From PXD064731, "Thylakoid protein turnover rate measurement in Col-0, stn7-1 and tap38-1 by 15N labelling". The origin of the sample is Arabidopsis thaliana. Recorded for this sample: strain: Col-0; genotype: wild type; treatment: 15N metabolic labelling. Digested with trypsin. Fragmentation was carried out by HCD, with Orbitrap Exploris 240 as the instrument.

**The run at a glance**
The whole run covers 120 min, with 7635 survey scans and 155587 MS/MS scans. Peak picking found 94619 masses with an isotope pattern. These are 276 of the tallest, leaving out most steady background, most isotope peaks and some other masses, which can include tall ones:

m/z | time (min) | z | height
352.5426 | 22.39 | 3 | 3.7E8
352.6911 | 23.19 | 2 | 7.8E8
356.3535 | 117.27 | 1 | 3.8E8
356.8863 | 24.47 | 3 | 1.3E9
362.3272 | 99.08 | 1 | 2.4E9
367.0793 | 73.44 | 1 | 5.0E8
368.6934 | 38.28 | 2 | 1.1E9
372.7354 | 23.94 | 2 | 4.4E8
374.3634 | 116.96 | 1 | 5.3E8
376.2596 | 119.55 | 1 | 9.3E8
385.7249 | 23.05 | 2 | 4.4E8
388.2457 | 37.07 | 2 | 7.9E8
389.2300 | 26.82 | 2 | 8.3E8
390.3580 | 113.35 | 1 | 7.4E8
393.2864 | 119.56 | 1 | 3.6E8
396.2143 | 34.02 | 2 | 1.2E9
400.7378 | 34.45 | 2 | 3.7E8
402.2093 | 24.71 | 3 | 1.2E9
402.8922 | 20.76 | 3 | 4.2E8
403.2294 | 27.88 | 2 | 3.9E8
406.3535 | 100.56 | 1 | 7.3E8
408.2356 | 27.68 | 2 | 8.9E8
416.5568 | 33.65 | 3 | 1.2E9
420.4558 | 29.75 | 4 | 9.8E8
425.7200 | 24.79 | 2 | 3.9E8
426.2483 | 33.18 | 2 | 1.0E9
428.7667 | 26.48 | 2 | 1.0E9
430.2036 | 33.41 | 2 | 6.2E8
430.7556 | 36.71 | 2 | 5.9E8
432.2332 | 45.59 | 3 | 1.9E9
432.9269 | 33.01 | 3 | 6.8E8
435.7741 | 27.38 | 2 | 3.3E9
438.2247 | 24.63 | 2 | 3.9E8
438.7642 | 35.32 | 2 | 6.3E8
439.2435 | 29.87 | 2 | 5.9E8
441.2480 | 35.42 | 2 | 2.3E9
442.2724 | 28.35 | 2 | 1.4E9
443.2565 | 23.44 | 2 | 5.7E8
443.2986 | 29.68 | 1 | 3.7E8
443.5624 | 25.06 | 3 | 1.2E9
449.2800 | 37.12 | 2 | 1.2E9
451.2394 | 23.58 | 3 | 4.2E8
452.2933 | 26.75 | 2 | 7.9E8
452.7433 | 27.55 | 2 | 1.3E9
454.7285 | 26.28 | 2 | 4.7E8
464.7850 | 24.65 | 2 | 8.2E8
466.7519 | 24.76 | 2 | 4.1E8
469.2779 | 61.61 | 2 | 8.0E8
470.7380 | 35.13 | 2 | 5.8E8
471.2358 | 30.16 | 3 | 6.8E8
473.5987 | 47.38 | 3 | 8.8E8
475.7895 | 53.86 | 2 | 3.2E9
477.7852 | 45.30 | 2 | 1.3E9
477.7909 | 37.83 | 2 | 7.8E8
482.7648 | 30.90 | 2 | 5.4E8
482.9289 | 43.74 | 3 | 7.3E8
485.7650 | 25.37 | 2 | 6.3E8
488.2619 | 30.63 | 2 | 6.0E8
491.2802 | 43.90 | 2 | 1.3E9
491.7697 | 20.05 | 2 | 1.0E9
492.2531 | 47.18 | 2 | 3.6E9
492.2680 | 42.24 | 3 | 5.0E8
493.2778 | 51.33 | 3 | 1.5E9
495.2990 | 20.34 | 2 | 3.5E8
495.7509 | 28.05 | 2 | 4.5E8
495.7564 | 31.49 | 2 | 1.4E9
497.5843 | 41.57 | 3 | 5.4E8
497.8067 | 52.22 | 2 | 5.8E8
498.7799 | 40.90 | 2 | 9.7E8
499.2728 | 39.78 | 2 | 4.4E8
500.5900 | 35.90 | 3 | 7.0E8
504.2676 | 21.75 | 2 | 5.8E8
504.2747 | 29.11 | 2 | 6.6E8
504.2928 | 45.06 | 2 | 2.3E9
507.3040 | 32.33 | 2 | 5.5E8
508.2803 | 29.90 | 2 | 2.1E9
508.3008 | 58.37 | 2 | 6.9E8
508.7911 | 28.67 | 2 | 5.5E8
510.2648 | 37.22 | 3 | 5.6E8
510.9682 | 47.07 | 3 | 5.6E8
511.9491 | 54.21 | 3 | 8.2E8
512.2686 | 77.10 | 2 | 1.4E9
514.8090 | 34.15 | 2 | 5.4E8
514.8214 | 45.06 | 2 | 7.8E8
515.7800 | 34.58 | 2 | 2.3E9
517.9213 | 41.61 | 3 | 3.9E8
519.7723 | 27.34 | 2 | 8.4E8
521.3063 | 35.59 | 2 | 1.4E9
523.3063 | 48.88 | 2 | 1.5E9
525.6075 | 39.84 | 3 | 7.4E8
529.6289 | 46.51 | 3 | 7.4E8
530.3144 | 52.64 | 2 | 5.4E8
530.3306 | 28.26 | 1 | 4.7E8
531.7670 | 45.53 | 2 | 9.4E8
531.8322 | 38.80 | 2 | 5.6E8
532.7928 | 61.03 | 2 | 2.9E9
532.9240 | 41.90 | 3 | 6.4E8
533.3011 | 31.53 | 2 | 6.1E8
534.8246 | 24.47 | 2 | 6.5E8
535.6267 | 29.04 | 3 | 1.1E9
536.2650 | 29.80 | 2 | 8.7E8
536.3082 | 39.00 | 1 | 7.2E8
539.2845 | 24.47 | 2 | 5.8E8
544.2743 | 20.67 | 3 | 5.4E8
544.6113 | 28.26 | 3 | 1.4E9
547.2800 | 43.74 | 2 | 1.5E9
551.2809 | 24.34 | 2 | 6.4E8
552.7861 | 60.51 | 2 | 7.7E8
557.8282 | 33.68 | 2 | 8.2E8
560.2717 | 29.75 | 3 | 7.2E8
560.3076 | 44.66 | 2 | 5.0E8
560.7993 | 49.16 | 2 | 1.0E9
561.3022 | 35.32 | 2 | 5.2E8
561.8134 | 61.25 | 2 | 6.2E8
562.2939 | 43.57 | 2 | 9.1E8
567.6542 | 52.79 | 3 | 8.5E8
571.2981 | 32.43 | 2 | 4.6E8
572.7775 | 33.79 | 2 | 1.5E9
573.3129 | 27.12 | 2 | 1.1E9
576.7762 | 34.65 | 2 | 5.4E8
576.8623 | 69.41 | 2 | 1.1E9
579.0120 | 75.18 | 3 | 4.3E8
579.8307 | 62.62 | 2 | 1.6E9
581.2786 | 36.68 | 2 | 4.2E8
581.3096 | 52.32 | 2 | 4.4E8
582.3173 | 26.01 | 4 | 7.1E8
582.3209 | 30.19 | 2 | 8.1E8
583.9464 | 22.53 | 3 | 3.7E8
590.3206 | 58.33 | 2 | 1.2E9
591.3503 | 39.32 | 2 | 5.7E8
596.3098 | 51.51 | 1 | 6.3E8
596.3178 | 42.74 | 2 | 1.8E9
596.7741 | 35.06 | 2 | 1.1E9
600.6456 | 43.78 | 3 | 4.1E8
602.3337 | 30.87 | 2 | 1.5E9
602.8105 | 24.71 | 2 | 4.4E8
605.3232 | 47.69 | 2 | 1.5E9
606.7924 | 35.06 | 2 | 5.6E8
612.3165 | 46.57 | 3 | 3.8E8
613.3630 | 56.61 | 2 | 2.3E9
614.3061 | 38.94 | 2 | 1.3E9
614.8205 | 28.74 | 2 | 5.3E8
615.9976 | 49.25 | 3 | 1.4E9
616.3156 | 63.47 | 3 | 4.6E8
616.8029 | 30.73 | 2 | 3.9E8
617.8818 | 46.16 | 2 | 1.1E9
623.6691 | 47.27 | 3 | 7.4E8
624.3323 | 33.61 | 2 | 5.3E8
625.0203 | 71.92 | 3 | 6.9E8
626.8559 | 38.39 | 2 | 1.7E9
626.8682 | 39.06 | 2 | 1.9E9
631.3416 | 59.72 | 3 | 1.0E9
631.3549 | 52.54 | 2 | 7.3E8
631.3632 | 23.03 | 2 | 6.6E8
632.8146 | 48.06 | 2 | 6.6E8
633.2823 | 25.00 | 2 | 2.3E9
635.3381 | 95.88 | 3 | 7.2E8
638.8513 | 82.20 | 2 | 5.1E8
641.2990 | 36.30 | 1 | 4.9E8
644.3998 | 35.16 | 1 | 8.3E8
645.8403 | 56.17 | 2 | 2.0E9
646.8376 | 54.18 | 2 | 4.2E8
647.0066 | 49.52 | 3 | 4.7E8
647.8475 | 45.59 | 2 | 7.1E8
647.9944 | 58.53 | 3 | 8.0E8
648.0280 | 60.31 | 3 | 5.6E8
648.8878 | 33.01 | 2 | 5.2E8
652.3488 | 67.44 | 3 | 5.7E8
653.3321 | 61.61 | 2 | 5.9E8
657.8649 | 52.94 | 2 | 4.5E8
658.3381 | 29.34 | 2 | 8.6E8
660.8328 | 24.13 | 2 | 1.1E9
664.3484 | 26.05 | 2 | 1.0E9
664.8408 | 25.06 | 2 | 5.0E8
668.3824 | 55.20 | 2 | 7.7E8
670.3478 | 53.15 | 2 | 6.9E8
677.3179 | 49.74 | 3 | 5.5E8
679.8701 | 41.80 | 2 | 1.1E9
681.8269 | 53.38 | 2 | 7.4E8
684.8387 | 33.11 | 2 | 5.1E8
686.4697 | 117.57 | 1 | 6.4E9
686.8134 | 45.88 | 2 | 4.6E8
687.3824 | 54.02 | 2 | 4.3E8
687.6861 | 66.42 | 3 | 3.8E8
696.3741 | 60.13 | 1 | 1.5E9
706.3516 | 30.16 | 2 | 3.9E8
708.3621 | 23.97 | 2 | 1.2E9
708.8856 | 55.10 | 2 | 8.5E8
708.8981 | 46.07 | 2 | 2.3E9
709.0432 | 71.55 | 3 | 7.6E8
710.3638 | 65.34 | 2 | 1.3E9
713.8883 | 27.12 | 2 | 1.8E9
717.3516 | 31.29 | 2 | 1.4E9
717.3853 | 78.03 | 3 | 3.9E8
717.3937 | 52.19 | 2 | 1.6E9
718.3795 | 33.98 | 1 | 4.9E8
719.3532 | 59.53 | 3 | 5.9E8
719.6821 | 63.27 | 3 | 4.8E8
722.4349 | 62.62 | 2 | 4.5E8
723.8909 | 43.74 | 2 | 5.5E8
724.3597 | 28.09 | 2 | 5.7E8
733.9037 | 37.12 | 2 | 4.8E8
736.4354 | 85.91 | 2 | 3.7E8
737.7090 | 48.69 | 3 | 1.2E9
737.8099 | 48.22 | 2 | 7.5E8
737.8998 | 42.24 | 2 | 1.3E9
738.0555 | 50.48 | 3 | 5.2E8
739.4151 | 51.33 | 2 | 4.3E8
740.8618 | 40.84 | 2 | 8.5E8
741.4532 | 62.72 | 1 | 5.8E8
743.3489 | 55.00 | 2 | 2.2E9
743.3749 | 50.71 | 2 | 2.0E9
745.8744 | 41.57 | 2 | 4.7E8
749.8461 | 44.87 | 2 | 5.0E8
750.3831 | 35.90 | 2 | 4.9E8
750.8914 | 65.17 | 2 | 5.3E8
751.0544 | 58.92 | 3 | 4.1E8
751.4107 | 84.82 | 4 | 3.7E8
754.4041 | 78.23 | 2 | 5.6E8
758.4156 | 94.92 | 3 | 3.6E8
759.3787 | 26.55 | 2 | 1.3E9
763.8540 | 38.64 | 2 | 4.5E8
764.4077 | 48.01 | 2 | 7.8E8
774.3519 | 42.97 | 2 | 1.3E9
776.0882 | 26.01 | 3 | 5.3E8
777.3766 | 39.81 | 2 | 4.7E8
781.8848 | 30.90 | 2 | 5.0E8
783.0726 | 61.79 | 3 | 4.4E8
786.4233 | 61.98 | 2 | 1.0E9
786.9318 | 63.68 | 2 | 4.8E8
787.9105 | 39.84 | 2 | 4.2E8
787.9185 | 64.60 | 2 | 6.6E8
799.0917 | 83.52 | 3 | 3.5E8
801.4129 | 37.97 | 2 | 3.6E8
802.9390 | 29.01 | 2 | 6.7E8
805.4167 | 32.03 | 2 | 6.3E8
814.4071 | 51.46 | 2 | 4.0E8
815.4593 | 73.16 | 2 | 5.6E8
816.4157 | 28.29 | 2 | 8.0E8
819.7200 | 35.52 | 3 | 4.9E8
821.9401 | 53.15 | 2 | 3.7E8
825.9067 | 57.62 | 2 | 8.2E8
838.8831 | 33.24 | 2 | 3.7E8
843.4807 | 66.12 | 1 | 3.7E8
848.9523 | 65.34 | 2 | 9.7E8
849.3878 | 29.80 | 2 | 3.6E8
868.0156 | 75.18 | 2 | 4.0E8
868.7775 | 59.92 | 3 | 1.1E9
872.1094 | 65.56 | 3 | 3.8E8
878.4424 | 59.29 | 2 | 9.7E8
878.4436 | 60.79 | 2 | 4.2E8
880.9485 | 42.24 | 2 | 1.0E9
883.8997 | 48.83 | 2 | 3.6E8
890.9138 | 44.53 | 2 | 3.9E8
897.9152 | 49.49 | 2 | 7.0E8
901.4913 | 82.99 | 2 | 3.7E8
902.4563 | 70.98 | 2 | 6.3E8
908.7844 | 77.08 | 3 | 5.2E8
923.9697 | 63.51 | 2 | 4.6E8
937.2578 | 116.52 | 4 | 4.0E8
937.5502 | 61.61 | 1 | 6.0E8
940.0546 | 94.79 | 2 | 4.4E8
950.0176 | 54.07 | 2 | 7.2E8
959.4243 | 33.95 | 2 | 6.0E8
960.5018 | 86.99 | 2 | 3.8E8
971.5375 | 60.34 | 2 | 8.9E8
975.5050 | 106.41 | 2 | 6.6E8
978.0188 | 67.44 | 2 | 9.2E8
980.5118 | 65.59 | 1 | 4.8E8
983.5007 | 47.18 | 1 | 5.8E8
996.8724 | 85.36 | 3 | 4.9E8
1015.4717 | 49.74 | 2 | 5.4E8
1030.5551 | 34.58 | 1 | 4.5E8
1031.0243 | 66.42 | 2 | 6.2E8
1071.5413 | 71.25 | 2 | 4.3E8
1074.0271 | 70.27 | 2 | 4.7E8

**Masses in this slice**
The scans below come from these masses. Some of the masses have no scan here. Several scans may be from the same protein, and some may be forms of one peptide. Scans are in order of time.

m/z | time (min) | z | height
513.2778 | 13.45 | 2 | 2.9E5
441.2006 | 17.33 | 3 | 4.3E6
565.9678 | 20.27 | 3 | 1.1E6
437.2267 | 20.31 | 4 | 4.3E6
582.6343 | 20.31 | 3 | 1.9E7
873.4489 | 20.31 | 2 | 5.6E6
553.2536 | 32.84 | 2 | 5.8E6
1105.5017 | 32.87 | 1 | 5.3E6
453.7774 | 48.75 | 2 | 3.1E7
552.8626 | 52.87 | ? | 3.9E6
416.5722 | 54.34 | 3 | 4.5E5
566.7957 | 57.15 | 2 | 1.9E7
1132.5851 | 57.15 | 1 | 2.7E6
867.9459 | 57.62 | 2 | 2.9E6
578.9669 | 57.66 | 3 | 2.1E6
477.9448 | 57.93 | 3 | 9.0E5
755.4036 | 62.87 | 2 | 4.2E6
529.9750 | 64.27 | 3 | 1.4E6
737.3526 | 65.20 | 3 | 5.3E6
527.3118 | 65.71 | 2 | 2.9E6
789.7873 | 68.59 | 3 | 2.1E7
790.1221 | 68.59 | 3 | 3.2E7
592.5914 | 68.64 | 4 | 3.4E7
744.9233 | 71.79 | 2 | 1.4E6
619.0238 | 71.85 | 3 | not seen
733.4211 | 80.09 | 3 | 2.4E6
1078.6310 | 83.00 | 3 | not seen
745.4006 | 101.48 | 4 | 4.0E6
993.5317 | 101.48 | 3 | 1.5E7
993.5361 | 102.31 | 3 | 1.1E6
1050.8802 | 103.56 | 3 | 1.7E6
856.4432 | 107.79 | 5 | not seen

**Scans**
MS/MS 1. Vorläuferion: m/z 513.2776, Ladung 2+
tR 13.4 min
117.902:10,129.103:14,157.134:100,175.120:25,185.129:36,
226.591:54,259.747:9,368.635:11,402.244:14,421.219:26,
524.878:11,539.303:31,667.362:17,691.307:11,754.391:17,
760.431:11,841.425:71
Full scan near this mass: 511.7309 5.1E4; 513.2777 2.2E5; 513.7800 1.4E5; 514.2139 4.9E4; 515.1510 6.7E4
Assigned peaks: 157.134 = a2, 175.120 = y1, 185.129 = b2, 402.244 = y3, 421.219 = y7^2+, 539.303 = y4, 667.362 = y5, 754.391 = y6, 841.425 = y7
Proposed peptide: ALSSQHQVR
Probability: 0.95
Source protein: Heat shock 70 kDa protein BIP2 (BIP2, Q39043) (or a close relative)

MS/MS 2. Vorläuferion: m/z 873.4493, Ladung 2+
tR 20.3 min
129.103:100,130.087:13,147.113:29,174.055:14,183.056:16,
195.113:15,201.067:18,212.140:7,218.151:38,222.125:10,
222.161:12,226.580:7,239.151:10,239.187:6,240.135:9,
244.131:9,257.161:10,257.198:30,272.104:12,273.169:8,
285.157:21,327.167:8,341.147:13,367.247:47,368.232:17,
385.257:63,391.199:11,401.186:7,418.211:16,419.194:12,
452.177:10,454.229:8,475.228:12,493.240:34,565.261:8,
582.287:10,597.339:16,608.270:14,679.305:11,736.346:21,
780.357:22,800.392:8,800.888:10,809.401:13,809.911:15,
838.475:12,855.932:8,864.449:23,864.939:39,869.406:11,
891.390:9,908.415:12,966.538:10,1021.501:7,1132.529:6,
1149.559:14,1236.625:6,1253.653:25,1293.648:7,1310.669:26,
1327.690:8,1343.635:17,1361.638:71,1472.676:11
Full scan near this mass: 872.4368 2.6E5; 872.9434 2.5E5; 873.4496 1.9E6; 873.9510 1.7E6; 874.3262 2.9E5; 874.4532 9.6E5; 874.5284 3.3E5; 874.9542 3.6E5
Assigned peaks: 129.103 = y1-18, 130.087 = y1-17, 147.113 = y1, 218.151 = y2, 239.187 = b2-18, 257.161 = int. KQ, 257.198 = b2, 341.147 = int. QPD, 367.247 = b3-18, 368.232 = b3-17, 385.257 = b3, 418.211 = y3-18, 419.194 = y3-17, 454.229 = int. PDQL, 493.240 = y4, 582.287 = int. PDQLQ, 597.339 = b5, 608.270 = y5, 679.305 = y6, 736.346 = y13-18^2+, 780.357 = y7, 800.392 = b14^2+, 800.888 = y14-17^2+, 809.401 = y14^2+, 838.475 = b7, 864.449 = parent-18^2+, 864.939 = parent-17^2+, 891.390 = y8-17, 908.415 = y8, 966.538 = b8, 1021.501 = y9, 1132.529 = y10-17, 1149.559 = y10, 1236.625 = b11-17, 1253.653 = b11, 1293.648 = b12-17, 1310.669 = b12, 1343.635 = y12-18, 1361.638 = y12, 1472.676 = y13-17
Proposed peptide: KKQPDQLQTADGW[+31.9898]AK
Probability: 0.90
Source protein: Photosystem I reaction center subunit XI, chloroplastic (PSAL, Q9SUI4)

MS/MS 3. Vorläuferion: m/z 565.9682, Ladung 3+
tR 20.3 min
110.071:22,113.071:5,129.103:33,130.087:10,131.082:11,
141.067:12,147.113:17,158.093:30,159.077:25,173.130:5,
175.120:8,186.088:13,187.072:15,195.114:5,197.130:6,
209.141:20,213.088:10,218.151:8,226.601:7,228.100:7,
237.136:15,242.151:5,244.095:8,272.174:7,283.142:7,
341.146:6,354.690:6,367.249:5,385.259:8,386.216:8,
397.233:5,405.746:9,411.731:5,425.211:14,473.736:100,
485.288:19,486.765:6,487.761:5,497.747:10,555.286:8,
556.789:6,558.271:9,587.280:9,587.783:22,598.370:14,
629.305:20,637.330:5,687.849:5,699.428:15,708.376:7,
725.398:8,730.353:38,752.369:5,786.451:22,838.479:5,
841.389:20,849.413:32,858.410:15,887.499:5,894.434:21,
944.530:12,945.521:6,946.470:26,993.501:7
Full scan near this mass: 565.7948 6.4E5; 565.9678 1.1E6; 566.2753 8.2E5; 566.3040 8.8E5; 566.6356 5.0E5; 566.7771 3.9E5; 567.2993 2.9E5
Against scan 2, this peptide measures about 50.00 Da lighter. The peaks in common include that scan's b3, b7, y1 and y2. Shifted by that mass: that scan's y5 to 558.271, y6 to 629.305, y7 to 730.353, y8 to 858.410.
Assigned peaks: 129.103 = b2^2+, 130.087 = y1-17, 147.113 = y1, 218.151 = y2, 341.146 = int. QPD, 354.690 = b6-17^2+, 367.249 = b3-18, 385.259 = b3, 558.271 = y5, 629.305 = y6, 708.376 = b6-17, 725.398 = b6, 730.353 = y7, 838.479 = b7, 841.389 = y8-17, 858.410 = y8
Proposed peptide: KKQPDQLQTAD[-18.0106]GWAK
Probability: 0.85
Source protein: Photosystem I reaction center subunit XI, chloroplastic (PSAL, Q9SUI4)

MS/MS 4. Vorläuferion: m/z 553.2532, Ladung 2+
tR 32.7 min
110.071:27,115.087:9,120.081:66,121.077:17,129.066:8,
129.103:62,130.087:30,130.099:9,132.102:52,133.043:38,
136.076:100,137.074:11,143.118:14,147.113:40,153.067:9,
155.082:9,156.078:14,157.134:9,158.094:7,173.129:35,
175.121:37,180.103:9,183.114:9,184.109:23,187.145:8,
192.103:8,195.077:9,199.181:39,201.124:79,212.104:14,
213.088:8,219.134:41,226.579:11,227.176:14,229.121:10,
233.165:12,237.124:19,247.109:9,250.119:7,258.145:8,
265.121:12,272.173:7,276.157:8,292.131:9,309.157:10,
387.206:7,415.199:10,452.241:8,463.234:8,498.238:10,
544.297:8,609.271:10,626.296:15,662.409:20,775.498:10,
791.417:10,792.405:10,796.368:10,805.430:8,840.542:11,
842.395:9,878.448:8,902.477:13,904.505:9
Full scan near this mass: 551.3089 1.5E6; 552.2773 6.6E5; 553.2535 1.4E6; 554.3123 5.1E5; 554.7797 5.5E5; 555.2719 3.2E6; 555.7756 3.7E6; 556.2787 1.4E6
Assigned peaks: 132.102 = y1, 133.043 = imm. C(cam), 136.076 = imm. Y, 184.109 = a2, 195.077 = b2-17, 201.124 = y2-18, 212.104 = b2, 219.134 = y2, 292.131 = b3-17, 309.157 = b3, 415.199 = int. PPGY, 463.234 = b5, 609.271 = b6-17, 626.296 = b6
Proposed peptide: NPPPGYTC[+57.0215]SI
Probability: 0.99
Source protein: Bifunctional inhibitor/plant lipid transfer protein/seed storage helical domain-containing protein (AN1_LOCUS7698, A0A654ESF6)

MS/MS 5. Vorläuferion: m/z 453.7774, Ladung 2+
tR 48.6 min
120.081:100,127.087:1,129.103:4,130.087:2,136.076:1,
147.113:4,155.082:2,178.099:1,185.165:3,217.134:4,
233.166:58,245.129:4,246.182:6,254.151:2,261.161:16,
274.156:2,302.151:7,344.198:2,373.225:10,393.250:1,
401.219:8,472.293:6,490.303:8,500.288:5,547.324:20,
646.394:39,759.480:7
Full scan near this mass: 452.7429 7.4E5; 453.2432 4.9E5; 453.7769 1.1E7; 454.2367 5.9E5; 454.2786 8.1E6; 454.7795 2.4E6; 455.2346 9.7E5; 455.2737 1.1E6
Assigned peaks: 120.081 = imm. F, 127.087 = int. GP-28, 129.103 = y1-18, 130.087 = y1-17, 147.113 = y1, 155.082 = int. GP, 217.134 = int. PF-28, 233.166 = a2, 245.129 = int. PF, 246.182 = y2, 254.151 = int. VGP, 261.161 = b2, 302.151 = int. GPF, 344.198 = int. PFV, 393.250 = y3, 401.219 = int. VGPF, 472.293 = y4-18, 490.303 = y4, 547.324 = y5, 646.394 = y6, 759.480 = y7
Proposed peptide: FLVGPFVK
Probability: 0.99
Source protein: Photosystem I reaction center subunit XI, chloroplastic (PSAL, Q9SUI4)

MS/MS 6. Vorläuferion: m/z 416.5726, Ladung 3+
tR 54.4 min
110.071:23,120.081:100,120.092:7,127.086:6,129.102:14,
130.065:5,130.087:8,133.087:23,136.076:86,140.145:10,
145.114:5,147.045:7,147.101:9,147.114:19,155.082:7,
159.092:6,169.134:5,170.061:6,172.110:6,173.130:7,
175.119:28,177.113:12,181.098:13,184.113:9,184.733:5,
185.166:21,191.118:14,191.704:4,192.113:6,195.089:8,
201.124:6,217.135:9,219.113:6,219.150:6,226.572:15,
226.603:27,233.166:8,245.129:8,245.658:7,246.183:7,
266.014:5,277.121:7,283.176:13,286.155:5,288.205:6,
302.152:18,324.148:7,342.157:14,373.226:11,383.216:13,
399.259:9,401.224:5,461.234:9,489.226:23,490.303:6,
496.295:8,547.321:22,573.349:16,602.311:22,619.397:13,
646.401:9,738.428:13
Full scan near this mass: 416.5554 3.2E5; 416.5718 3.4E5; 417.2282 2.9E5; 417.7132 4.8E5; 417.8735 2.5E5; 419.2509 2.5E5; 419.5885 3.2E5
Against scan 5, this peptide measures about 341.16 Da heavier. The peaks in common include scan 5's y1, y2, y4, y5 and y6. Moved by the same mass: scan 5's b2 to 602.311 (b5 here).
Assigned peaks: 110.071 = imm. H, 120.081 = imm. F, 129.102 = y1-18, 130.087 = y1-17, 147.114 = y1, 195.089 = b2, 245.658 = y4^2+, 246.183 = y2, 302.152 = int. GPF, 324.148 = b3-18, 342.157 = b3, 401.224 = int. VGPF, 461.234 = a4, 489.226 = b4, 490.303 = y4, 547.321 = y5, 602.311 = b5, 646.401 = y6
Proposed peptide: HGFFLVGPFVK
Probability: 0.99
Source protein: Photosystem I reaction center subunit XI, chloroplastic (PSAL, Q9SUI4)

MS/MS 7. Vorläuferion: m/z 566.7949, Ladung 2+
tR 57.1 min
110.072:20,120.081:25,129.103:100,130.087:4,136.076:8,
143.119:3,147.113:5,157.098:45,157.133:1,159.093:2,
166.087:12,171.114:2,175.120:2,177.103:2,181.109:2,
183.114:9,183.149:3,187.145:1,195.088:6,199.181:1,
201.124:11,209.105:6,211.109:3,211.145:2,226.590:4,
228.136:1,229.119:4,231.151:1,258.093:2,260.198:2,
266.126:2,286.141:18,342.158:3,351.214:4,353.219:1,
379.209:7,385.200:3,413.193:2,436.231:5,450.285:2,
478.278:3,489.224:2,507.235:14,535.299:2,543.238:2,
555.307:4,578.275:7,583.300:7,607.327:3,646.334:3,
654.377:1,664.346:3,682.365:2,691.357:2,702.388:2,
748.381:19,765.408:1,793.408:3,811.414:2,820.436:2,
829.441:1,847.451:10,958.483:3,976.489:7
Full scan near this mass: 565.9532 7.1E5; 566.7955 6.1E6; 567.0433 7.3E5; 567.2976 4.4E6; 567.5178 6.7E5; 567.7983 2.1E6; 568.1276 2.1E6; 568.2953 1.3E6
Assigned peaks: 110.072 = imm. H, 120.081 = imm. F, 129.103 = a2, 143.119 = int. GL-28, 157.098 = b2, 166.087 = y1, 171.114 = int. GL, 181.109 = int. AH-28, 195.088 = int. HG, 201.124 = int. VE-28, 209.105 = int. AH, 211.109 = int. VE-18, 229.119 = int. VE, 266.126 = int. AHG, 286.141 = b3, 342.158 = int. HGF, 379.209 = int. GLAH, 413.193 = int. AHGF, 489.224 = y4-18, 507.235 = y4, 578.275 = y5, 691.357 = y6, 748.381 = y7, 820.436 = b9, 847.451 = y8, 958.483 = y9-18, 976.489 = y9
Proposed peptide: GVEVGLAHGFF
Probability: 0.99
Source protein: Photosystem I reaction center subunit XI, chloroplastic (PSAL, Q9SUI4)

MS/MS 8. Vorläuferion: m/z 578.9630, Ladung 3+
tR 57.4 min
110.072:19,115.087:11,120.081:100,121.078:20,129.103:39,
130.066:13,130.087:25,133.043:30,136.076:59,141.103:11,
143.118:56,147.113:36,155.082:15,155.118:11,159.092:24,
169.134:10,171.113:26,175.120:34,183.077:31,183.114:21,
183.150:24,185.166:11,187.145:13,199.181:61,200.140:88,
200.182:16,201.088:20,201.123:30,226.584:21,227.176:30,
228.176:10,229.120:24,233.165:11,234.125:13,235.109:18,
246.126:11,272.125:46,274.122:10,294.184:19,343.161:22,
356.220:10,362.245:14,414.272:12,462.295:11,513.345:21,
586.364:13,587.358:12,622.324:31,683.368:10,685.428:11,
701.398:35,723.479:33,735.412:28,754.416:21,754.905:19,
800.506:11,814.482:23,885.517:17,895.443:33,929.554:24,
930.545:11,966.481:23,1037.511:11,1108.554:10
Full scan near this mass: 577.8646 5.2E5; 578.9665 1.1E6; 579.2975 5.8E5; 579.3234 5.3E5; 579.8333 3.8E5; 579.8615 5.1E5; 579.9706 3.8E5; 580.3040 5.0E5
Assigned peaks: 129.103 = y1-18, 130.087 = y1-17, 133.043 = imm. C(cam), 143.118 = a2, 147.113 = y1, 171.113 = b2, 462.295 = y4, 622.324 = y5, 735.412 = y6, 895.443 = y7, 966.481 = y8, 1037.511 = y9, 1108.554 = y10
Proposed peptide: GLVEVEAAAC[+57.0215]LC[+57.0215]TTLK
Probability: 0.99
Source protein: Bifunctional inhibitor/plant lipid transfer protein/seed storage helical domain-containing protein (AN1_LOCUS7698, A0A654ESF6)

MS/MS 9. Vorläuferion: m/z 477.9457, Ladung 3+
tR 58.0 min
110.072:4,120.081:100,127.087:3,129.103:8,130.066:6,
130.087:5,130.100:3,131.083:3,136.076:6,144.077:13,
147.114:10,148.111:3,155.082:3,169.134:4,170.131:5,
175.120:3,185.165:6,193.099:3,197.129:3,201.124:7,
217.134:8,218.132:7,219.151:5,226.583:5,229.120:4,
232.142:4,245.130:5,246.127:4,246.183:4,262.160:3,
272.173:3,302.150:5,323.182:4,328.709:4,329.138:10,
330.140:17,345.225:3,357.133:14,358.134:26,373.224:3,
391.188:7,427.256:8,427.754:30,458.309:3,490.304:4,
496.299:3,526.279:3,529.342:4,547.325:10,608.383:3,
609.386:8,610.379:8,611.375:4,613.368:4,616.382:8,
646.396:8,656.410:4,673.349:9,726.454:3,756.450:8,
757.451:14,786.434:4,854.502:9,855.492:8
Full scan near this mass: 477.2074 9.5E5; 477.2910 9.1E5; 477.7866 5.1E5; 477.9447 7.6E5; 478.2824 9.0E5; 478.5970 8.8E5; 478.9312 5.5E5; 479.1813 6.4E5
Compared with scan 6, this peptide measures about 184.12 Da heavier. Recurring here: that scan's y1, y2, y4, y5 and y6. Moved by the same mass: that scan's b3 to 526.279 (b5 here), b4 to 673.349 (b6 here), b5 to 786.434 (b7 here).
Assigned peaks: 110.072 = imm. H, 120.081 = imm. F, 129.103 = y1-18, 130.087 = y1-17, 147.114 = y1, 197.129 = y3^2+, 246.183 = y2, 302.150 = int. GPF, 490.304 = y4, 526.279 = b5, 547.325 = y5, 646.396 = y6, 673.349 = b6, 786.434 = b7
Proposed peptide: LAHGFFLVGPFVK
Probability: 0.98
Source protein: Photosystem I reaction center subunit XI, chloroplastic (PSAL, Q9SUI4)

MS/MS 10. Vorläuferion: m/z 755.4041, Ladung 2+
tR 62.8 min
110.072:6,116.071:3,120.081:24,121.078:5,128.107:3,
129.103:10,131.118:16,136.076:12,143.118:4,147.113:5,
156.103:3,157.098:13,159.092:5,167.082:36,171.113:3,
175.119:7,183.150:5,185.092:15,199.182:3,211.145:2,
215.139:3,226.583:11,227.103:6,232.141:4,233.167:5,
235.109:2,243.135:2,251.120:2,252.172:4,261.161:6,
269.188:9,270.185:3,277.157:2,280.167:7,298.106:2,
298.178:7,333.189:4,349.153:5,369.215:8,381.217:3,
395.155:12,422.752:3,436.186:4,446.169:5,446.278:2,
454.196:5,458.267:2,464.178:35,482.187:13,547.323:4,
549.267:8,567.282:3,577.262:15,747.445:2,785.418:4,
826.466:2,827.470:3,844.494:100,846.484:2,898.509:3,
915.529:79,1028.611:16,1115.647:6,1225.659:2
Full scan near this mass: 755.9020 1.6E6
Assigned peaks: 157.098 = int. PS-28, 167.082 = int. PS-18, 175.119 = y1, 185.092 = int. PS, 215.139 = int. LT, 232.141 = y2, 280.167 = int. PSI-18, 298.106 = b3, 298.178 = int. PSI, 333.189 = y3, 369.215 = int. PSIA, 395.155 = b4, 422.752 = y8^2+, 446.278 = y4, 454.196 = a5, 458.267 = y9^2+, 464.178 = b5-18, 482.187 = b5, 547.323 = y5, 577.262 = b6-18, 747.445 = y7, 827.470 = y8-17, 844.494 = y8, 898.509 = y9-17, 915.529 = y9, 1028.611 = y10, 1115.647 = y11
Proposed peptide: EGE[-18.0106]PSIAPSLTLTGR
Probability: 0.45
Runners-up: E[-18.0106]GEPSIAPSLTLTGR (0.45)
Source protein: Photosystem I reaction center subunit XI, chloroplastic (PSAL, Q9SUI4)

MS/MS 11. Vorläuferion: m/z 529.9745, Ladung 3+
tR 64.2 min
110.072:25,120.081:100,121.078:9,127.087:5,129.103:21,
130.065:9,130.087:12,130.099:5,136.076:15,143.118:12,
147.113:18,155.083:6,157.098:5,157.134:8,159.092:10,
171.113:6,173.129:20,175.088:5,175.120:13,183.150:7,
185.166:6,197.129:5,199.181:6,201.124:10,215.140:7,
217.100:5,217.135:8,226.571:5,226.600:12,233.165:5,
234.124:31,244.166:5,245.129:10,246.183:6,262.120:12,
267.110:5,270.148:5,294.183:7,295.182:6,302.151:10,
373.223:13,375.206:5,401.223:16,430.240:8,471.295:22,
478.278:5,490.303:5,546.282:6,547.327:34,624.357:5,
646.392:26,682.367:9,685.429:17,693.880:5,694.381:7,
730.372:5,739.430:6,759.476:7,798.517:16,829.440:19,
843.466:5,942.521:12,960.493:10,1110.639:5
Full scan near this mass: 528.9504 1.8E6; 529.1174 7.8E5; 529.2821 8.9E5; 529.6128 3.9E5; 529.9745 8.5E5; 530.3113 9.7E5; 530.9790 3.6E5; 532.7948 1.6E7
Relative to scan 9, this peptide measures about 156.09 Da heavier. The peaks in common include that scan's y1, y2, y3^2+, y4, y5 and y6. Shifted by that mass: scan 9's b5 to 682.367 (b7 here), b6 to 829.440 (b8 here), b7 to 942.521 (b9 here).
Assigned peaks: 110.072 = imm. H, 120.081 = imm. F, 127.087 = int. GP-28, 129.103 = a2, 130.087 = y1-17, 143.118 = int. GL-28, 147.113 = y1, 155.083 = int. GP, 157.098 = b2, 171.113 = int. GL, 197.129 = y3^2+, 217.135 = int. PF-28, 245.129 = int. PF, 246.183 = y2, 302.151 = int. GPF, 478.278 = b5, 490.303 = y4, 547.327 = y5, 624.357 = y11^2+, 646.392 = y6, 682.367 = b7, 759.476 = y7, 829.440 = b8, 942.521 = b9, 1110.639 = y10
Proposed peptide: VGLAHGFFLVGPFVK
Probability: 0.99
Source protein: Photosystem I reaction center subunit XI, chloroplastic (PSAL, Q9SUI4)

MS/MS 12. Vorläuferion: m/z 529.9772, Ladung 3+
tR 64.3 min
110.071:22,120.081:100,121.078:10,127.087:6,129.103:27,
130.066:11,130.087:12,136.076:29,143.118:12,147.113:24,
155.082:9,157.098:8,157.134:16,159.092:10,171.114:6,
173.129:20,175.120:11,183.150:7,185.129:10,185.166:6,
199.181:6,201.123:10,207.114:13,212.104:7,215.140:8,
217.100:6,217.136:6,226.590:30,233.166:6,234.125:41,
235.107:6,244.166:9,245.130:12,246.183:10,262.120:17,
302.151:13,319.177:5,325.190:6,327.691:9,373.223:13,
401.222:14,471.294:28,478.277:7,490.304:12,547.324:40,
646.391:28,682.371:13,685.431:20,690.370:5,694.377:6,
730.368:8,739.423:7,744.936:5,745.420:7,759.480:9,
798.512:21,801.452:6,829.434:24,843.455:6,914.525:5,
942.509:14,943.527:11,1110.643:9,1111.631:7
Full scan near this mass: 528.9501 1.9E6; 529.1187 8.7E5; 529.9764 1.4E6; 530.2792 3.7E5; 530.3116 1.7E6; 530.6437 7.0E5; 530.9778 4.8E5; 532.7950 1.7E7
Same precursor as scan 11 and at about the same time. The peaks in common include scan 11's b9, y1, y2, y4, y5, y6, y7 and y10.
Assigned peaks: 110.071 = imm. H, 120.081 = imm. F, 127.087 = int. GP-28, 129.103 = a2, 130.087 = y1-17, 143.118 = int. GL-28, 147.113 = y1, 155.082 = int. GP, 157.098 = b2, 157.134 = int. LA-28, 171.114 = int. GL, 185.129 = int. LA, 217.136 = int. PF-28, 245.130 = int. PF, 246.183 = y2, 302.151 = int. GPF, 401.222 = int. VGPF, 478.277 = b5, 490.304 = y4, 547.324 = y5, 646.391 = y6, 682.371 = b7, 744.936 = y14^2+, 759.480 = y7, 829.434 = b8, 914.525 = a9, 942.509 = b9, 1110.643 = y10
Proposed peptide: VGLAHGFFLVGPFVK
Probability: 0.99
Source protein: Photosystem I reaction center subunit XI, chloroplastic (PSAL, Q9SUI4)

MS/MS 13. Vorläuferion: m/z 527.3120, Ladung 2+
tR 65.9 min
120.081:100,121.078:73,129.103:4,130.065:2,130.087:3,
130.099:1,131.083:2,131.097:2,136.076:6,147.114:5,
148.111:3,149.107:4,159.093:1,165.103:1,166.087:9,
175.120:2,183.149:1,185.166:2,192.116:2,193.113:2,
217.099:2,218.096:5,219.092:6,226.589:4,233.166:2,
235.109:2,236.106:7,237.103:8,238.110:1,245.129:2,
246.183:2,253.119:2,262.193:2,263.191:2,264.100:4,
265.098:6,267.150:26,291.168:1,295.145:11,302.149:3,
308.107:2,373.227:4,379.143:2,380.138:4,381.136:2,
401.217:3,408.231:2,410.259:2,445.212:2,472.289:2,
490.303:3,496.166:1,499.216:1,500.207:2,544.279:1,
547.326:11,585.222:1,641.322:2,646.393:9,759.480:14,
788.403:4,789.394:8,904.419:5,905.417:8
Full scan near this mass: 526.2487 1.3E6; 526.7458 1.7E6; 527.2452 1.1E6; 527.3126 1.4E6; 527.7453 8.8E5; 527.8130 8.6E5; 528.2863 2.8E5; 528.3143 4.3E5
Relative to scan 5, the neutral mass is about 147.07 Da heavier. Recurring here: that scan's y1, y2, y4, y5, y6 and y7. Moved by the same mass: that scan's b2 to 408.231 (b3 here).
Assigned peaks: 120.081 = imm. F, 129.103 = y1-18, 130.087 = y1-17, 147.114 = y1, 245.129 = int. PF, 246.183 = y2, 267.150 = a2, 295.145 = b2, 302.149 = int. GPF, 401.217 = int. VGPF, 408.231 = b3, 490.303 = y4, 547.326 = y5, 646.393 = y6, 759.480 = y7
Proposed peptide: FFLVGPFVK
Probability: 0.99
Source protein: Photosystem I reaction center subunit XI, chloroplastic (PSAL, Q9SUI4)

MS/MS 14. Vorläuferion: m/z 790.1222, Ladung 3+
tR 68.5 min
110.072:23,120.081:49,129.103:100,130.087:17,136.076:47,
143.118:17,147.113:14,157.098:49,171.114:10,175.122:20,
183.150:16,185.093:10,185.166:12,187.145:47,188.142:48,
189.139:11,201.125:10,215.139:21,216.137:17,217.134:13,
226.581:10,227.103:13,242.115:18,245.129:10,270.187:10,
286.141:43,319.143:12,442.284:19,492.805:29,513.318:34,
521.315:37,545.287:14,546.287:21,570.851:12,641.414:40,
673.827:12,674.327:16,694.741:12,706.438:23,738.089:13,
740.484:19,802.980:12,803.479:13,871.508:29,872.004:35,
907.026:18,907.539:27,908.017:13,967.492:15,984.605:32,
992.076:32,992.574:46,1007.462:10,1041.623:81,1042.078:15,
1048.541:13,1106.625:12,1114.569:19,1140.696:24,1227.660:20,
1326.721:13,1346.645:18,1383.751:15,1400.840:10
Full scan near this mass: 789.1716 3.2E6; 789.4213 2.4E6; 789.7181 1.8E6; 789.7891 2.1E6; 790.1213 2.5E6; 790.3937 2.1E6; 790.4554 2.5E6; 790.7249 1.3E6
Assigned peaks: 110.072 = imm. H, 120.081 = imm. F, 129.103 = a2, 143.118 = int. GL-28, 157.098 = b2, 171.114 = int. GL, 175.122 = y1, 217.134 = int. PF-28, 245.129 = int. PF, 286.141 = b3, 442.284 = y4, 492.805 = y9^2+, 513.318 = y5, 521.315 = y10^2+, 570.851 = y11^2+, 641.414 = y6, 694.741 = y20^3+, 740.484 = y7, 802.980 = y15^2+, 803.479 = y15^2+ 13C, 871.508 = y16^2+, 872.004 = y16^2+ 13C, 907.026 = y17^2+, 967.492 = b10, 984.605 = y9, 992.076 = y19^2+, 992.574 = y19^2+ 13C, 1041.623 = y10, 1114.569 = b11, 1140.696 = y11, 1227.660 = b12, 1326.721 = b13, 1383.751 = b14, 1400.840 = y13
Proposed peptide: GVEVGLAHGFFLVGPFVKAGPLR as its M+1 isotope
Probability: 0.99
Source protein: Photosystem I reaction center subunit XI, chloroplastic (PSAL, Q9SUI4)

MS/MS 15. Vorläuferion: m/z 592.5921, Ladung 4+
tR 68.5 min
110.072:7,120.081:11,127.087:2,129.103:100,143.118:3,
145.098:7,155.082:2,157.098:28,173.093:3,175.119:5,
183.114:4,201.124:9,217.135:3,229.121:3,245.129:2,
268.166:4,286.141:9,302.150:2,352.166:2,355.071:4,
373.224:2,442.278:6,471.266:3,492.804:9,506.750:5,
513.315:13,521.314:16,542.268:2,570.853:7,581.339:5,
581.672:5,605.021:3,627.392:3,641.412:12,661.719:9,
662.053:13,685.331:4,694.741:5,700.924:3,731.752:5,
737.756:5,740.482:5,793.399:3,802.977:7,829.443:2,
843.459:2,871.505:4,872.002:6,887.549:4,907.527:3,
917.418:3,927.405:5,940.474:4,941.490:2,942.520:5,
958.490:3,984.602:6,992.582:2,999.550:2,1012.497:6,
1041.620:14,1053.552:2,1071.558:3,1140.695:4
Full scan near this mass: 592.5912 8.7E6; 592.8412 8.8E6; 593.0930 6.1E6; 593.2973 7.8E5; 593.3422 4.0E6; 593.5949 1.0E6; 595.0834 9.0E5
Assigned peaks: 110.072 = imm. H, 120.081 = imm. F, 127.087 = int. GP-28, 129.103 = a2, 155.082 = int. GP, 157.098 = b2, 175.119 = y1, 201.124 = int. VE-28, 217.135 = int. PF-28, 229.121 = int. VE, 245.129 = int. PF, 268.166 = int. GPL, 286.141 = b3, 302.150 = int. GPF, 352.166 = int. GFF, 442.278 = y4, 492.804 = y9^2+, 513.315 = y5, 521.314 = y10^2+, 570.853 = y11^2+, 581.339 = y16^3+, 581.672 = y16^3+ 13C, 605.021 = y17^3+, 627.392 = y12^2+, 641.412 = y6, 661.719 = y19^3+, 662.053 = y19^3+ 13C, 694.741 = y20^3+, 700.924 = y13^2+, 731.752 = b22^3+, 737.756 = y21^3+, 740.482 = y7, 802.977 = y15^2+, 871.505 = y16^2+, 872.002 = y16^2+ 13C, 887.549 = y8, 984.602 = y9, 1041.620 = y10, 1140.695 = y11
Proposed peptide: GVEVGLAHGFFLVGPFVKAGPLR
Probability: 0.99
Source protein: Photosystem I reaction center subunit XI, chloroplastic (PSAL, Q9SUI4)

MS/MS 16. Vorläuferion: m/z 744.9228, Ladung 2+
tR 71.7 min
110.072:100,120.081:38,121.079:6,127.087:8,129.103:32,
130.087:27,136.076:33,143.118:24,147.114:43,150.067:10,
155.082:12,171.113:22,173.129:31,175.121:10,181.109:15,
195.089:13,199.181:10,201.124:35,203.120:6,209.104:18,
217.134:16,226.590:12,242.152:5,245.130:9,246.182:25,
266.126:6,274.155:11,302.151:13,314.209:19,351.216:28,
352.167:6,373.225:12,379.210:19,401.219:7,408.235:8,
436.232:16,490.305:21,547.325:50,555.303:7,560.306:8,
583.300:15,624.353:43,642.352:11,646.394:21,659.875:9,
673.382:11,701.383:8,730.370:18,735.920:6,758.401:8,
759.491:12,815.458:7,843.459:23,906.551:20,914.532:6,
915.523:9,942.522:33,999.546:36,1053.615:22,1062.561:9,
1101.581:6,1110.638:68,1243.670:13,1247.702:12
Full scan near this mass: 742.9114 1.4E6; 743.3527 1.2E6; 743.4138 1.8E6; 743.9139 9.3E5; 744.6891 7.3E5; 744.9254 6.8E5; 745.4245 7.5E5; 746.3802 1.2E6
Relative to scan 9, this peptide measures about 57.02 Da heavier. The peaks in common include scan 9's y1, y2, y4, y5 and y6. Moved by the same mass: that scan's b5 to 583.300 (b6 here), b6 to 730.370 (b7 here), b7 to 843.459 (b8 here).
Assigned peaks: 110.072 = imm. H, 120.081 = imm. F, 127.087 = int. GP-28, 129.103 = y1-18, 130.087 = y1-17, 143.118 = a2, 147.114 = y1, 155.082 = int. GP, 171.113 = b2, 181.109 = int. AH-28, 195.089 = int. HG, 209.104 = int. AH, 217.134 = int. PF-28, 242.152 = b3, 245.130 = int. PF, 246.182 = y2, 266.126 = int. AHG, 302.151 = int. GPF, 351.216 = a4, 352.167 = int. GFF, 379.210 = b4, 401.219 = int. VGPF, 408.235 = a5, 436.232 = b5, 490.305 = y4, 547.325 = y5, 555.303 = a6, 583.300 = b6, 624.353 = y11^2+, 646.394 = y6, 659.875 = y12^2+, 730.370 = b7, 735.920 = parent-18^2+, 815.458 = a8, 843.459 = b8, 906.551 = y8, 914.532 = a9, 942.522 = b9, 999.546 = b10, 1053.615 = y9, 1110.638 = y10, 1243.670 = b12, 1247.702 = y11
Proposed peptide: GLAHGFFLVGPFVK
Probability: 0.99
Source protein: Photosystem I reaction center subunit XI, chloroplastic (PSAL, Q9SUI4)

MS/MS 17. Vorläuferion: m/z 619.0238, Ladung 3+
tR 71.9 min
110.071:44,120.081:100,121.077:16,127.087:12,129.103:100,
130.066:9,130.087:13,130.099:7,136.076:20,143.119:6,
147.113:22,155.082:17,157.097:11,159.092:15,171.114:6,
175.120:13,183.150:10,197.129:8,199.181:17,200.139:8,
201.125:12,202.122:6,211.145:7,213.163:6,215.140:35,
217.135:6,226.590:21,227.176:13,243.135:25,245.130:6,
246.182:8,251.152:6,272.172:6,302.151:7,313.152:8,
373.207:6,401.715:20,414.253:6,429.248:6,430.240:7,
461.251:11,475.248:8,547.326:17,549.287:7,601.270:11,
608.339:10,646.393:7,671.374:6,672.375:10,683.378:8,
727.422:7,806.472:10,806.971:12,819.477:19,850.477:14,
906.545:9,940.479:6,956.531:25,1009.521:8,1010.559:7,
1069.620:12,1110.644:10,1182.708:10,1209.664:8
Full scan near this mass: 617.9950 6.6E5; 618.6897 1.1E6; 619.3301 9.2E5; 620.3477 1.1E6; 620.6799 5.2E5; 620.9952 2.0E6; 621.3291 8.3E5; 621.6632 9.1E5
Compared with scan 12, this peptide measures about 267.14 Da heavier. Shared peaks include scan 12's y1, y2, y5, y6 and y10. Shifted by that mass: scan 12's b9 to 1209.664 (b12 here).
Assigned peaks: 110.071 = imm. H, 120.081 = imm. F, 127.087 = int. GP-28, 129.103 = a2, 130.087 = y1-17, 143.119 = int. GL-28, 147.113 = y1, 155.082 = int. GP, 157.097 = b2, 171.114 = int. GL, 197.129 = y3^2+, 213.163 = int. LV, 217.135 = int. PF-28, 245.130 = int. PF, 246.182 = y2, 302.151 = int. GPF, 373.207 = b8^2+, 401.715 = b9^2+, 475.248 = b10^2+, 547.326 = y5, 608.339 = b7, 646.393 = y6, 683.378 = b14^2+, 906.545 = y8, 1110.644 = y10, 1209.664 = b12
Proposed peptide: GVE[-18.0106]VGLAHGFFLVGPFVK
Probability: 0.80
Source protein: Photosystem I reaction center subunit XI, chloroplastic (PSAL, Q9SUI4), if the peptide is right

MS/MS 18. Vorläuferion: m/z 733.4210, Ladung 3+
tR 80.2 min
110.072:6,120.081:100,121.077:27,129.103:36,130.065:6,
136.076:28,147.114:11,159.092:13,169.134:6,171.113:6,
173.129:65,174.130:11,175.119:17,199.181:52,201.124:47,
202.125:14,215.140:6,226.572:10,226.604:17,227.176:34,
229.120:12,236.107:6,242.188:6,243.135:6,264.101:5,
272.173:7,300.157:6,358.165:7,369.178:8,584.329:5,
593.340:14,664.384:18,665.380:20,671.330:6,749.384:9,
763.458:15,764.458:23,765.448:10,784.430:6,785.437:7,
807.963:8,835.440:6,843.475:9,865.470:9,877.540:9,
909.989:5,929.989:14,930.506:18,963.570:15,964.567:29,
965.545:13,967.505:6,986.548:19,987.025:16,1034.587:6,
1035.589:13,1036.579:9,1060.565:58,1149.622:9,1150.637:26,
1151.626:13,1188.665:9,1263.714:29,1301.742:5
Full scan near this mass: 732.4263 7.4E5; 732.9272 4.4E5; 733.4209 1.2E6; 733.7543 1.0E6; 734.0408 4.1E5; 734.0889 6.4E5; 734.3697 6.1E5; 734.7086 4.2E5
Assigned peaks: 120.081 = imm. F, 175.119 = y1, 199.181 = a2, 227.176 = b2, 272.173 = y2, 300.157 = int. DLA, 358.165 = int. IED, 584.329 = b5, 749.384 = y6, 807.963 = y14^2+, 865.470 = y15^2+, 929.989 = y16^2+, 986.548 = y17^2+, 1060.565 = y9, 1188.665 = y10, 1301.742 = y11
Proposed peptide: LLIEDLAELKPTIFC[+57.0215]AVPR
Probability: 0.99
Source protein: Long chain acyl-CoA synthetase 4 (LACS4, Q9T0A0)

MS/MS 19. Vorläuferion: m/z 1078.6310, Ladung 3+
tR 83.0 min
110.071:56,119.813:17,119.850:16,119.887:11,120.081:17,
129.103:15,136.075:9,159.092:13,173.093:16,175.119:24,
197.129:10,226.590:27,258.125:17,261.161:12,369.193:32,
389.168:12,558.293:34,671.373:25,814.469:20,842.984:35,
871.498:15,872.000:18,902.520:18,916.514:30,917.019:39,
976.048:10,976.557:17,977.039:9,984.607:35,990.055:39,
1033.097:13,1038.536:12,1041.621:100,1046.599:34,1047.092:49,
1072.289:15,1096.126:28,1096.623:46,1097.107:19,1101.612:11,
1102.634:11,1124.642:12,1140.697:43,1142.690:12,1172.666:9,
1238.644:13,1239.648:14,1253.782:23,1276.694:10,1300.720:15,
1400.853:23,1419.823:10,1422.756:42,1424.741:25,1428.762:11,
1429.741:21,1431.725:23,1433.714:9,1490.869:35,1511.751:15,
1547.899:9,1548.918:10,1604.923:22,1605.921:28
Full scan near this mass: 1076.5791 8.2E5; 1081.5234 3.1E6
Assigned peaks: 110.071 = imm. H, 120.081 = imm. F, 173.093 = b2, 175.119 = y1, 261.161 = int. FL, 814.469 = b16^2+, 842.984 = b17^2+, 871.498 = y16^2+, 872.000 = y16^2+ 13C, 916.514 = b18^2+, 917.019 = b18^2+ 13C, 984.607 = y9, 990.055 = b19^2+, 1033.097 = y20-17^2+, 1041.621 = y10, 1046.599 = b20^2+, 1047.092 = b20^2+ 13C, 1072.289 = parent-17^3+, 1096.126 = b21^2+, 1096.623 = b21^2+ 13C, 1097.107 = y21-18^2+, 1124.642 = b22^2+, 1140.697 = y11, 1253.782 = y12, 1400.853 = y13, 1419.823 = b14, 1490.869 = b15, 1547.899 = y14, 1604.923 = y15, 1605.921 = y15 13C
Proposed peptide: TAVNPLLRGVEVGLAHGFFLVGPFVKAGPLR as its M+2 isotope
Probability: 0.90
Source protein: Photosystem I reaction center subunit XI, chloroplastic (PSAL, Q9SUI4)

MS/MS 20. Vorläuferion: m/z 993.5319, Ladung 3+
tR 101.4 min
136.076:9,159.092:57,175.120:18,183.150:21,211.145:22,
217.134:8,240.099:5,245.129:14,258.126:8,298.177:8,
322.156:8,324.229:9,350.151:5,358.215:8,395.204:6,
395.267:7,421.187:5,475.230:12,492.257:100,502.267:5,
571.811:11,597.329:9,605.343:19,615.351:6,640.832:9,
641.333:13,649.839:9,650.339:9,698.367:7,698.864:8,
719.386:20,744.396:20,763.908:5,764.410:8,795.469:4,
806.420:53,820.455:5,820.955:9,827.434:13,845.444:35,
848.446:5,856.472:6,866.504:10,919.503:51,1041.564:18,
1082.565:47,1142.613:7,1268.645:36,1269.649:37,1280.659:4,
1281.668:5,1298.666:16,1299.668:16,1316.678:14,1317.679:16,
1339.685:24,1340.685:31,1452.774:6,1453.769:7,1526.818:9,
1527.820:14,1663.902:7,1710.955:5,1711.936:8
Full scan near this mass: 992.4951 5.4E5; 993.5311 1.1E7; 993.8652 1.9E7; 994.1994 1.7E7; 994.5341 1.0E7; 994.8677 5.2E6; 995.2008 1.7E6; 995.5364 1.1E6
Assigned peaks: 136.076 = imm. Y, 159.092 = imm. W, 175.120 = y1, 183.150 = int. PL-28, 211.145 = int. PL, 217.134 = a2, 245.129 = b2, 258.126 = int. AW, 298.177 = int. TPV, 322.156 = int. WY-28, 324.229 = int. PLI, 350.151 = int. WY, 358.215 = b3, 395.204 = y3, 395.267 = int. PLIA, 421.187 = int. AWY, 475.230 = y4-17, 492.257 = y4, 502.267 = b5, 605.343 = y5, 615.351 = b6, 719.386 = y6, 744.396 = b7, 806.420 = y7, 827.434 = b8-18, 845.444 = b8, 919.503 = y8, 1041.564 = b10, 1082.565 = y9, 1142.613 = b11, 1268.645 = y10, 1269.649 = y10 13C, 1298.666 = b13-18, 1299.668 = b13-18 13C, 1316.678 = b13, 1317.679 = b13 13C, 1339.685 = y11, 1340.685 = y11 13C, 1452.774 = y12, 1453.769 = y12 13C, 1526.818 = b15, 1527.820 = b15 13C
Proposed peptide: PFIGSLETPVTSSPLIAWYLSNLPGYR
Probability: 0.99
Source protein: Photosystem I reaction center subunit XI, chloroplastic (PSAL, Q9SUI4)

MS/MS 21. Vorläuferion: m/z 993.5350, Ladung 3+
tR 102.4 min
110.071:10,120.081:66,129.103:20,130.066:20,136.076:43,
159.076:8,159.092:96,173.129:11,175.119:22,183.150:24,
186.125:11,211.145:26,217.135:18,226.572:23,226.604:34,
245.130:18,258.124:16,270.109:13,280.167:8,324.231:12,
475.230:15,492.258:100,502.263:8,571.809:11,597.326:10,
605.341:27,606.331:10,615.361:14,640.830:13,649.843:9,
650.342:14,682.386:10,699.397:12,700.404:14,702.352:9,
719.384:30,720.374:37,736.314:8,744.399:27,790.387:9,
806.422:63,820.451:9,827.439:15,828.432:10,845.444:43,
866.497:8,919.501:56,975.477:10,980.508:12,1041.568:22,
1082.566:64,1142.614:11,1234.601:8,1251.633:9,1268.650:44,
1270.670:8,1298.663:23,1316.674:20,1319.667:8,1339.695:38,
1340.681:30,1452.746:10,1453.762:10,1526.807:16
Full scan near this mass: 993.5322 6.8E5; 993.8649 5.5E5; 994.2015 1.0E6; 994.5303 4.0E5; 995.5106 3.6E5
The same precursor as scan 20. The peaks in common include scan 20's y5, y6, y7, y8, y9, y10, y11 and y12.
Assigned peaks: 120.081 = imm. F, 136.076 = imm. Y, 159.092 = imm. W, 175.119 = y1, 183.150 = int. PL-28, 211.145 = int. PL, 217.135 = a2, 245.130 = b2, 258.124 = int. AW, 324.231 = int. PLI, 475.230 = y4-17, 492.258 = y4, 502.263 = b5, 605.341 = y5, 615.361 = b6, 702.352 = y6-17, 719.384 = y6, 744.399 = b7, 806.422 = y7, 827.439 = b8-18, 845.444 = b8, 919.501 = y8, 1041.568 = b10, 1082.566 = y9, 1142.614 = b11, 1251.633 = y10-17, 1268.650 = y10, 1298.663 = b13-18, 1316.674 = b13, 1339.695 = y11, 1452.746 = y12, 1526.807 = b15
Proposed peptide: PFIGSLETPVTSSPLIAWYLSNLPGYR
Probability: 0.99
Source protein: Photosystem I reaction center subunit XI, chloroplastic (PSAL, Q9SUI4)

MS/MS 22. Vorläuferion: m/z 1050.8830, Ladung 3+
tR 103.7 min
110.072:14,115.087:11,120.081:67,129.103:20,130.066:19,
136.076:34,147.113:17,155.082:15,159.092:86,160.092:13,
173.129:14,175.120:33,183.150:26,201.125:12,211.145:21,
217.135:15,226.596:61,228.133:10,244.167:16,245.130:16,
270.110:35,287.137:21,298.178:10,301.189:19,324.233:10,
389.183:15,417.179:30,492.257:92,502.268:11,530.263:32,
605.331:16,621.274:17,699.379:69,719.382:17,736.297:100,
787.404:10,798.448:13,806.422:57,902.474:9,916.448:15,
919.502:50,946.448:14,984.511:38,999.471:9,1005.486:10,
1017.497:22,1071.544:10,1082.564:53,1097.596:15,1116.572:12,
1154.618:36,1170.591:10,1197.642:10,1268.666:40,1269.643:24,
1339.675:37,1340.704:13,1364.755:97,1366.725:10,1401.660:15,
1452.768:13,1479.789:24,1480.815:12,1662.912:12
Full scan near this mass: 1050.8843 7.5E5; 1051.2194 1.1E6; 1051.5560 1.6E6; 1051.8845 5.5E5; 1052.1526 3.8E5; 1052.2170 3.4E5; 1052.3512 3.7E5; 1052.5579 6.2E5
Relative to scan 21, the neutral mass is about 172.04 Da heavier. Shared peaks include that scan's y5, y6, y7, y8, y9, y10, y11 and y12. Moved by the same mass: scan 21's b2 to 417.179 (b4 here), b6 to 787.404 (b8 here), b7 to 916.448 (b9 here), b8 to 1017.497 (b10 here).
Assigned peaks: 120.081 = imm. F, 136.076 = imm. Y, 155.082 = int. PG, 159.092 = imm. W, 173.129 = int. SL-28, 175.120 = y1, 183.150 = int. PL-28, 201.125 = int. SL, 211.145 = int. PL, 217.135 = int. PF-28, 228.133 = int. NL, 245.130 = int. PF, 270.110 = b3, 298.178 = int. TPV, 389.183 = a4, 417.179 = b4, 492.257 = y4, 502.268 = a5, 530.263 = b5, 605.331 = y5, 719.382 = y6, 787.404 = b8, 806.422 = y7, 902.474 = y8-17, 916.448 = b9, 919.502 = y8, 999.471 = b10-18, 1017.497 = b10, 1082.564 = y9, 1268.666 = y10, 1339.675 = y11, 1452.768 = y12, 1662.912 = y14
Proposed peptide: GDPFIGSLETPVTSSPLIAWYLSNLPGYR
Probability: 0.99
Source protein: Photosystem I reaction center subunit XI, chloroplastic (PSAL, Q9SUI4)

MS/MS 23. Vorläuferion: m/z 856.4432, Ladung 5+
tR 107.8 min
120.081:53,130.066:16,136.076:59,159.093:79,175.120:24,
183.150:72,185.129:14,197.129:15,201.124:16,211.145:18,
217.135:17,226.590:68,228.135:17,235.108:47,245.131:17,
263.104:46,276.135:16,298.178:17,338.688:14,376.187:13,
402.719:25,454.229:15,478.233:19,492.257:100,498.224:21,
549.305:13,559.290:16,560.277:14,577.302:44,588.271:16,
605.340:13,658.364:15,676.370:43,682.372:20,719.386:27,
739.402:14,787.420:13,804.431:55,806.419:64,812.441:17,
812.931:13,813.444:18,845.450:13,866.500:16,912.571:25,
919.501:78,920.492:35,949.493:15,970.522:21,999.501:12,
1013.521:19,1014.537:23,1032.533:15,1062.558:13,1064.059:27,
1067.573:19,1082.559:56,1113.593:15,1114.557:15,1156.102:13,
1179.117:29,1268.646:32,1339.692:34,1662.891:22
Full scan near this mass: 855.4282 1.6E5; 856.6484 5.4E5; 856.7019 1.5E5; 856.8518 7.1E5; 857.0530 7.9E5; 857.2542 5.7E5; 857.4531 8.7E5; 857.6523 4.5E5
Compared with scan 22, this peptide measures about 1127.55 Da heavier. The peaks in common include that scan's y5, y6, y7, y8, y9, y10, y11 and y14.
Assigned peaks: 120.081 = imm. F, 136.076 = imm. Y, 159.093 = imm. W, 175.120 = y1, 183.150 = int. PI-28, 185.129 = int. IA, 197.129 = int. PV, 201.124 = int. SL, 211.145 = int. PI, 217.135 = int. PF-28, 228.135 = int. QV, 245.131 = int. PF, 276.135 = int. FQ, 298.178 = int. TPV, 478.233 = b4, 492.257 = y4, 549.305 = a5, 559.290 = b5-18, 560.277 = b5-17, 577.302 = b5, 605.340 = y5, 658.364 = b6-18, 676.370 = b6, 719.386 = y6, 804.431 = b7, 806.419 = y7, 919.501 = y8, 1067.573 = y19^2+, 1082.559 = y9, 1268.646 = y10, 1339.692 = y11, 1662.891 = y14
Proposed peptide: TTFQVVQPINGDPFIGSLETPVTSSPLIAWYLSNLPGYR
Probability: 0.90
Source protein: Photosystem I reaction center subunit XI, chloroplastic (PSAL, Q9SUI4)

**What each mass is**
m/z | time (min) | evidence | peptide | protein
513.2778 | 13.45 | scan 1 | ALSSQHQVR | BIP2 (or a close relative)
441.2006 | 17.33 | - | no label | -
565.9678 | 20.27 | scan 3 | KKQPDQLQTAD[-18.0106]GWAK | PSAL
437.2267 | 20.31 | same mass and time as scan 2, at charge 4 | KKQPDQLQTADGW[+31.9898]AK | PSAL
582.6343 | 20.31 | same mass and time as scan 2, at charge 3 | KKQPDQLQTADGW[+31.9898]AK | PSAL
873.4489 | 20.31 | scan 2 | KKQPDQLQTADGW[+31.9898]AK | PSAL
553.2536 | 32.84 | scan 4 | NPPPGYTC[+57.0215]SI | Bifunctional inhibitor/plant lipid transfer protein/seed storage helical domain-containing protein (A0A654ESF6)
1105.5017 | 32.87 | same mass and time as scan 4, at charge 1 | NPPPGYTC[+57.0215]SI | Bifunctional inhibitor/plant lipid transfer protein/seed storage helical domain-containing protein (A0A654ESF6)
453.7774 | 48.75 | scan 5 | FLVGPFVK | PSAL
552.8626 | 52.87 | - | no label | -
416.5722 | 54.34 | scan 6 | HGFFLVGPFVK | PSAL
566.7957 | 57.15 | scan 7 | GVEVGLAHGFF | PSAL
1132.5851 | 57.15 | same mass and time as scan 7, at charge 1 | GVEVGLAHGFF | PSAL
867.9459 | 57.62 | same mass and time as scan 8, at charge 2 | GLVEVEAAAC[+57.0215]LC[+57.0215]TTLK | Bifunctional inhibitor/plant lipid transfer protein/seed storage helical domain-containing protein (A0A654ESF6)
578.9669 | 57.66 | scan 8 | GLVEVEAAAC[+57.0215]LC[+57.0215]TTLK | Bifunctional inhibitor/plant lipid transfer protein/seed storage helical domain-containing protein (A0A654ESF6)
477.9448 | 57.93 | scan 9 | LAHGFFLVGPFVK | PSAL
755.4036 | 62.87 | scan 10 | EGE[-18.0106]PSIAPSLTLTGR (site uncertain) | PSAL
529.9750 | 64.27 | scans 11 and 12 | VGLAHGFFLVGPFVK | PSAL
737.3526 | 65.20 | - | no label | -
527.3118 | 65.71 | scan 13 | FFLVGPFVK | PSAL
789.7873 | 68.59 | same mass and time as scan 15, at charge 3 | GVEVGLAHGFFLVGPFVKAGPLR | PSAL
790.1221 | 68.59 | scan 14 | GVEVGLAHGFFLVGPFVKAGPLR as its M+1 isotope | PSAL
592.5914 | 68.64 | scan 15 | GVEVGLAHGFFLVGPFVKAGPLR | PSAL
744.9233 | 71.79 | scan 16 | GLAHGFFLVGPFVK | PSAL
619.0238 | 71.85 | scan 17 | GVE[-18.0106]VGLAHGFFLVGPFVK (uncertain) | PSAL, if the peptide is right
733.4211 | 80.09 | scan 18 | LLIEDLAELKPTIFC[+57.0215]AVPR | LACS4
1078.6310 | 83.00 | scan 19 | TAVNPLLRGVEVGLAHGFFLVGPFVKAGPLR as its M+2 isotope | PSAL
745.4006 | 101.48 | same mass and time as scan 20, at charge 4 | PFIGSLETPVTSSPLIAWYLSNLPGYR | PSAL
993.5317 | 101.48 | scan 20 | PFIGSLETPVTSSPLIAWYLSNLPGYR | PSAL
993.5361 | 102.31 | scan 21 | PFIGSLETPVTSSPLIAWYLSNLPGYR | PSAL
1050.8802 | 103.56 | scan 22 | GDPFIGSLETPVTSSPLIAWYLSNLPGYR | PSAL
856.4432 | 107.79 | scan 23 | TTFQVVQPINGDPFIGSLETPVTSSPLIAWYLSNLPGYR | PSAL

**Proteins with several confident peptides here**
- Scans 2, 3, 5, 6, 7, 9, 10, 11, 12, 13, 14, 15, 16, 19, 20, 21, 22 and 23: 14 peptides of Photosystem I reaction center subunit XI, chloroplastic (PSAL, Q9SUI4). These scans cover residues 57-126 and 160-189 of its 219 residues. Scan 17 may belong here too.
- Scans 4 and 8: 2 peptides of Bifunctional inhibitor/plant lipid transfer protein/seed storage helical domain-containing protein (AN1_LOCUS7698, A0A654ESF6). These scans cover residues 244-259 and 282-291 of its 291 residues.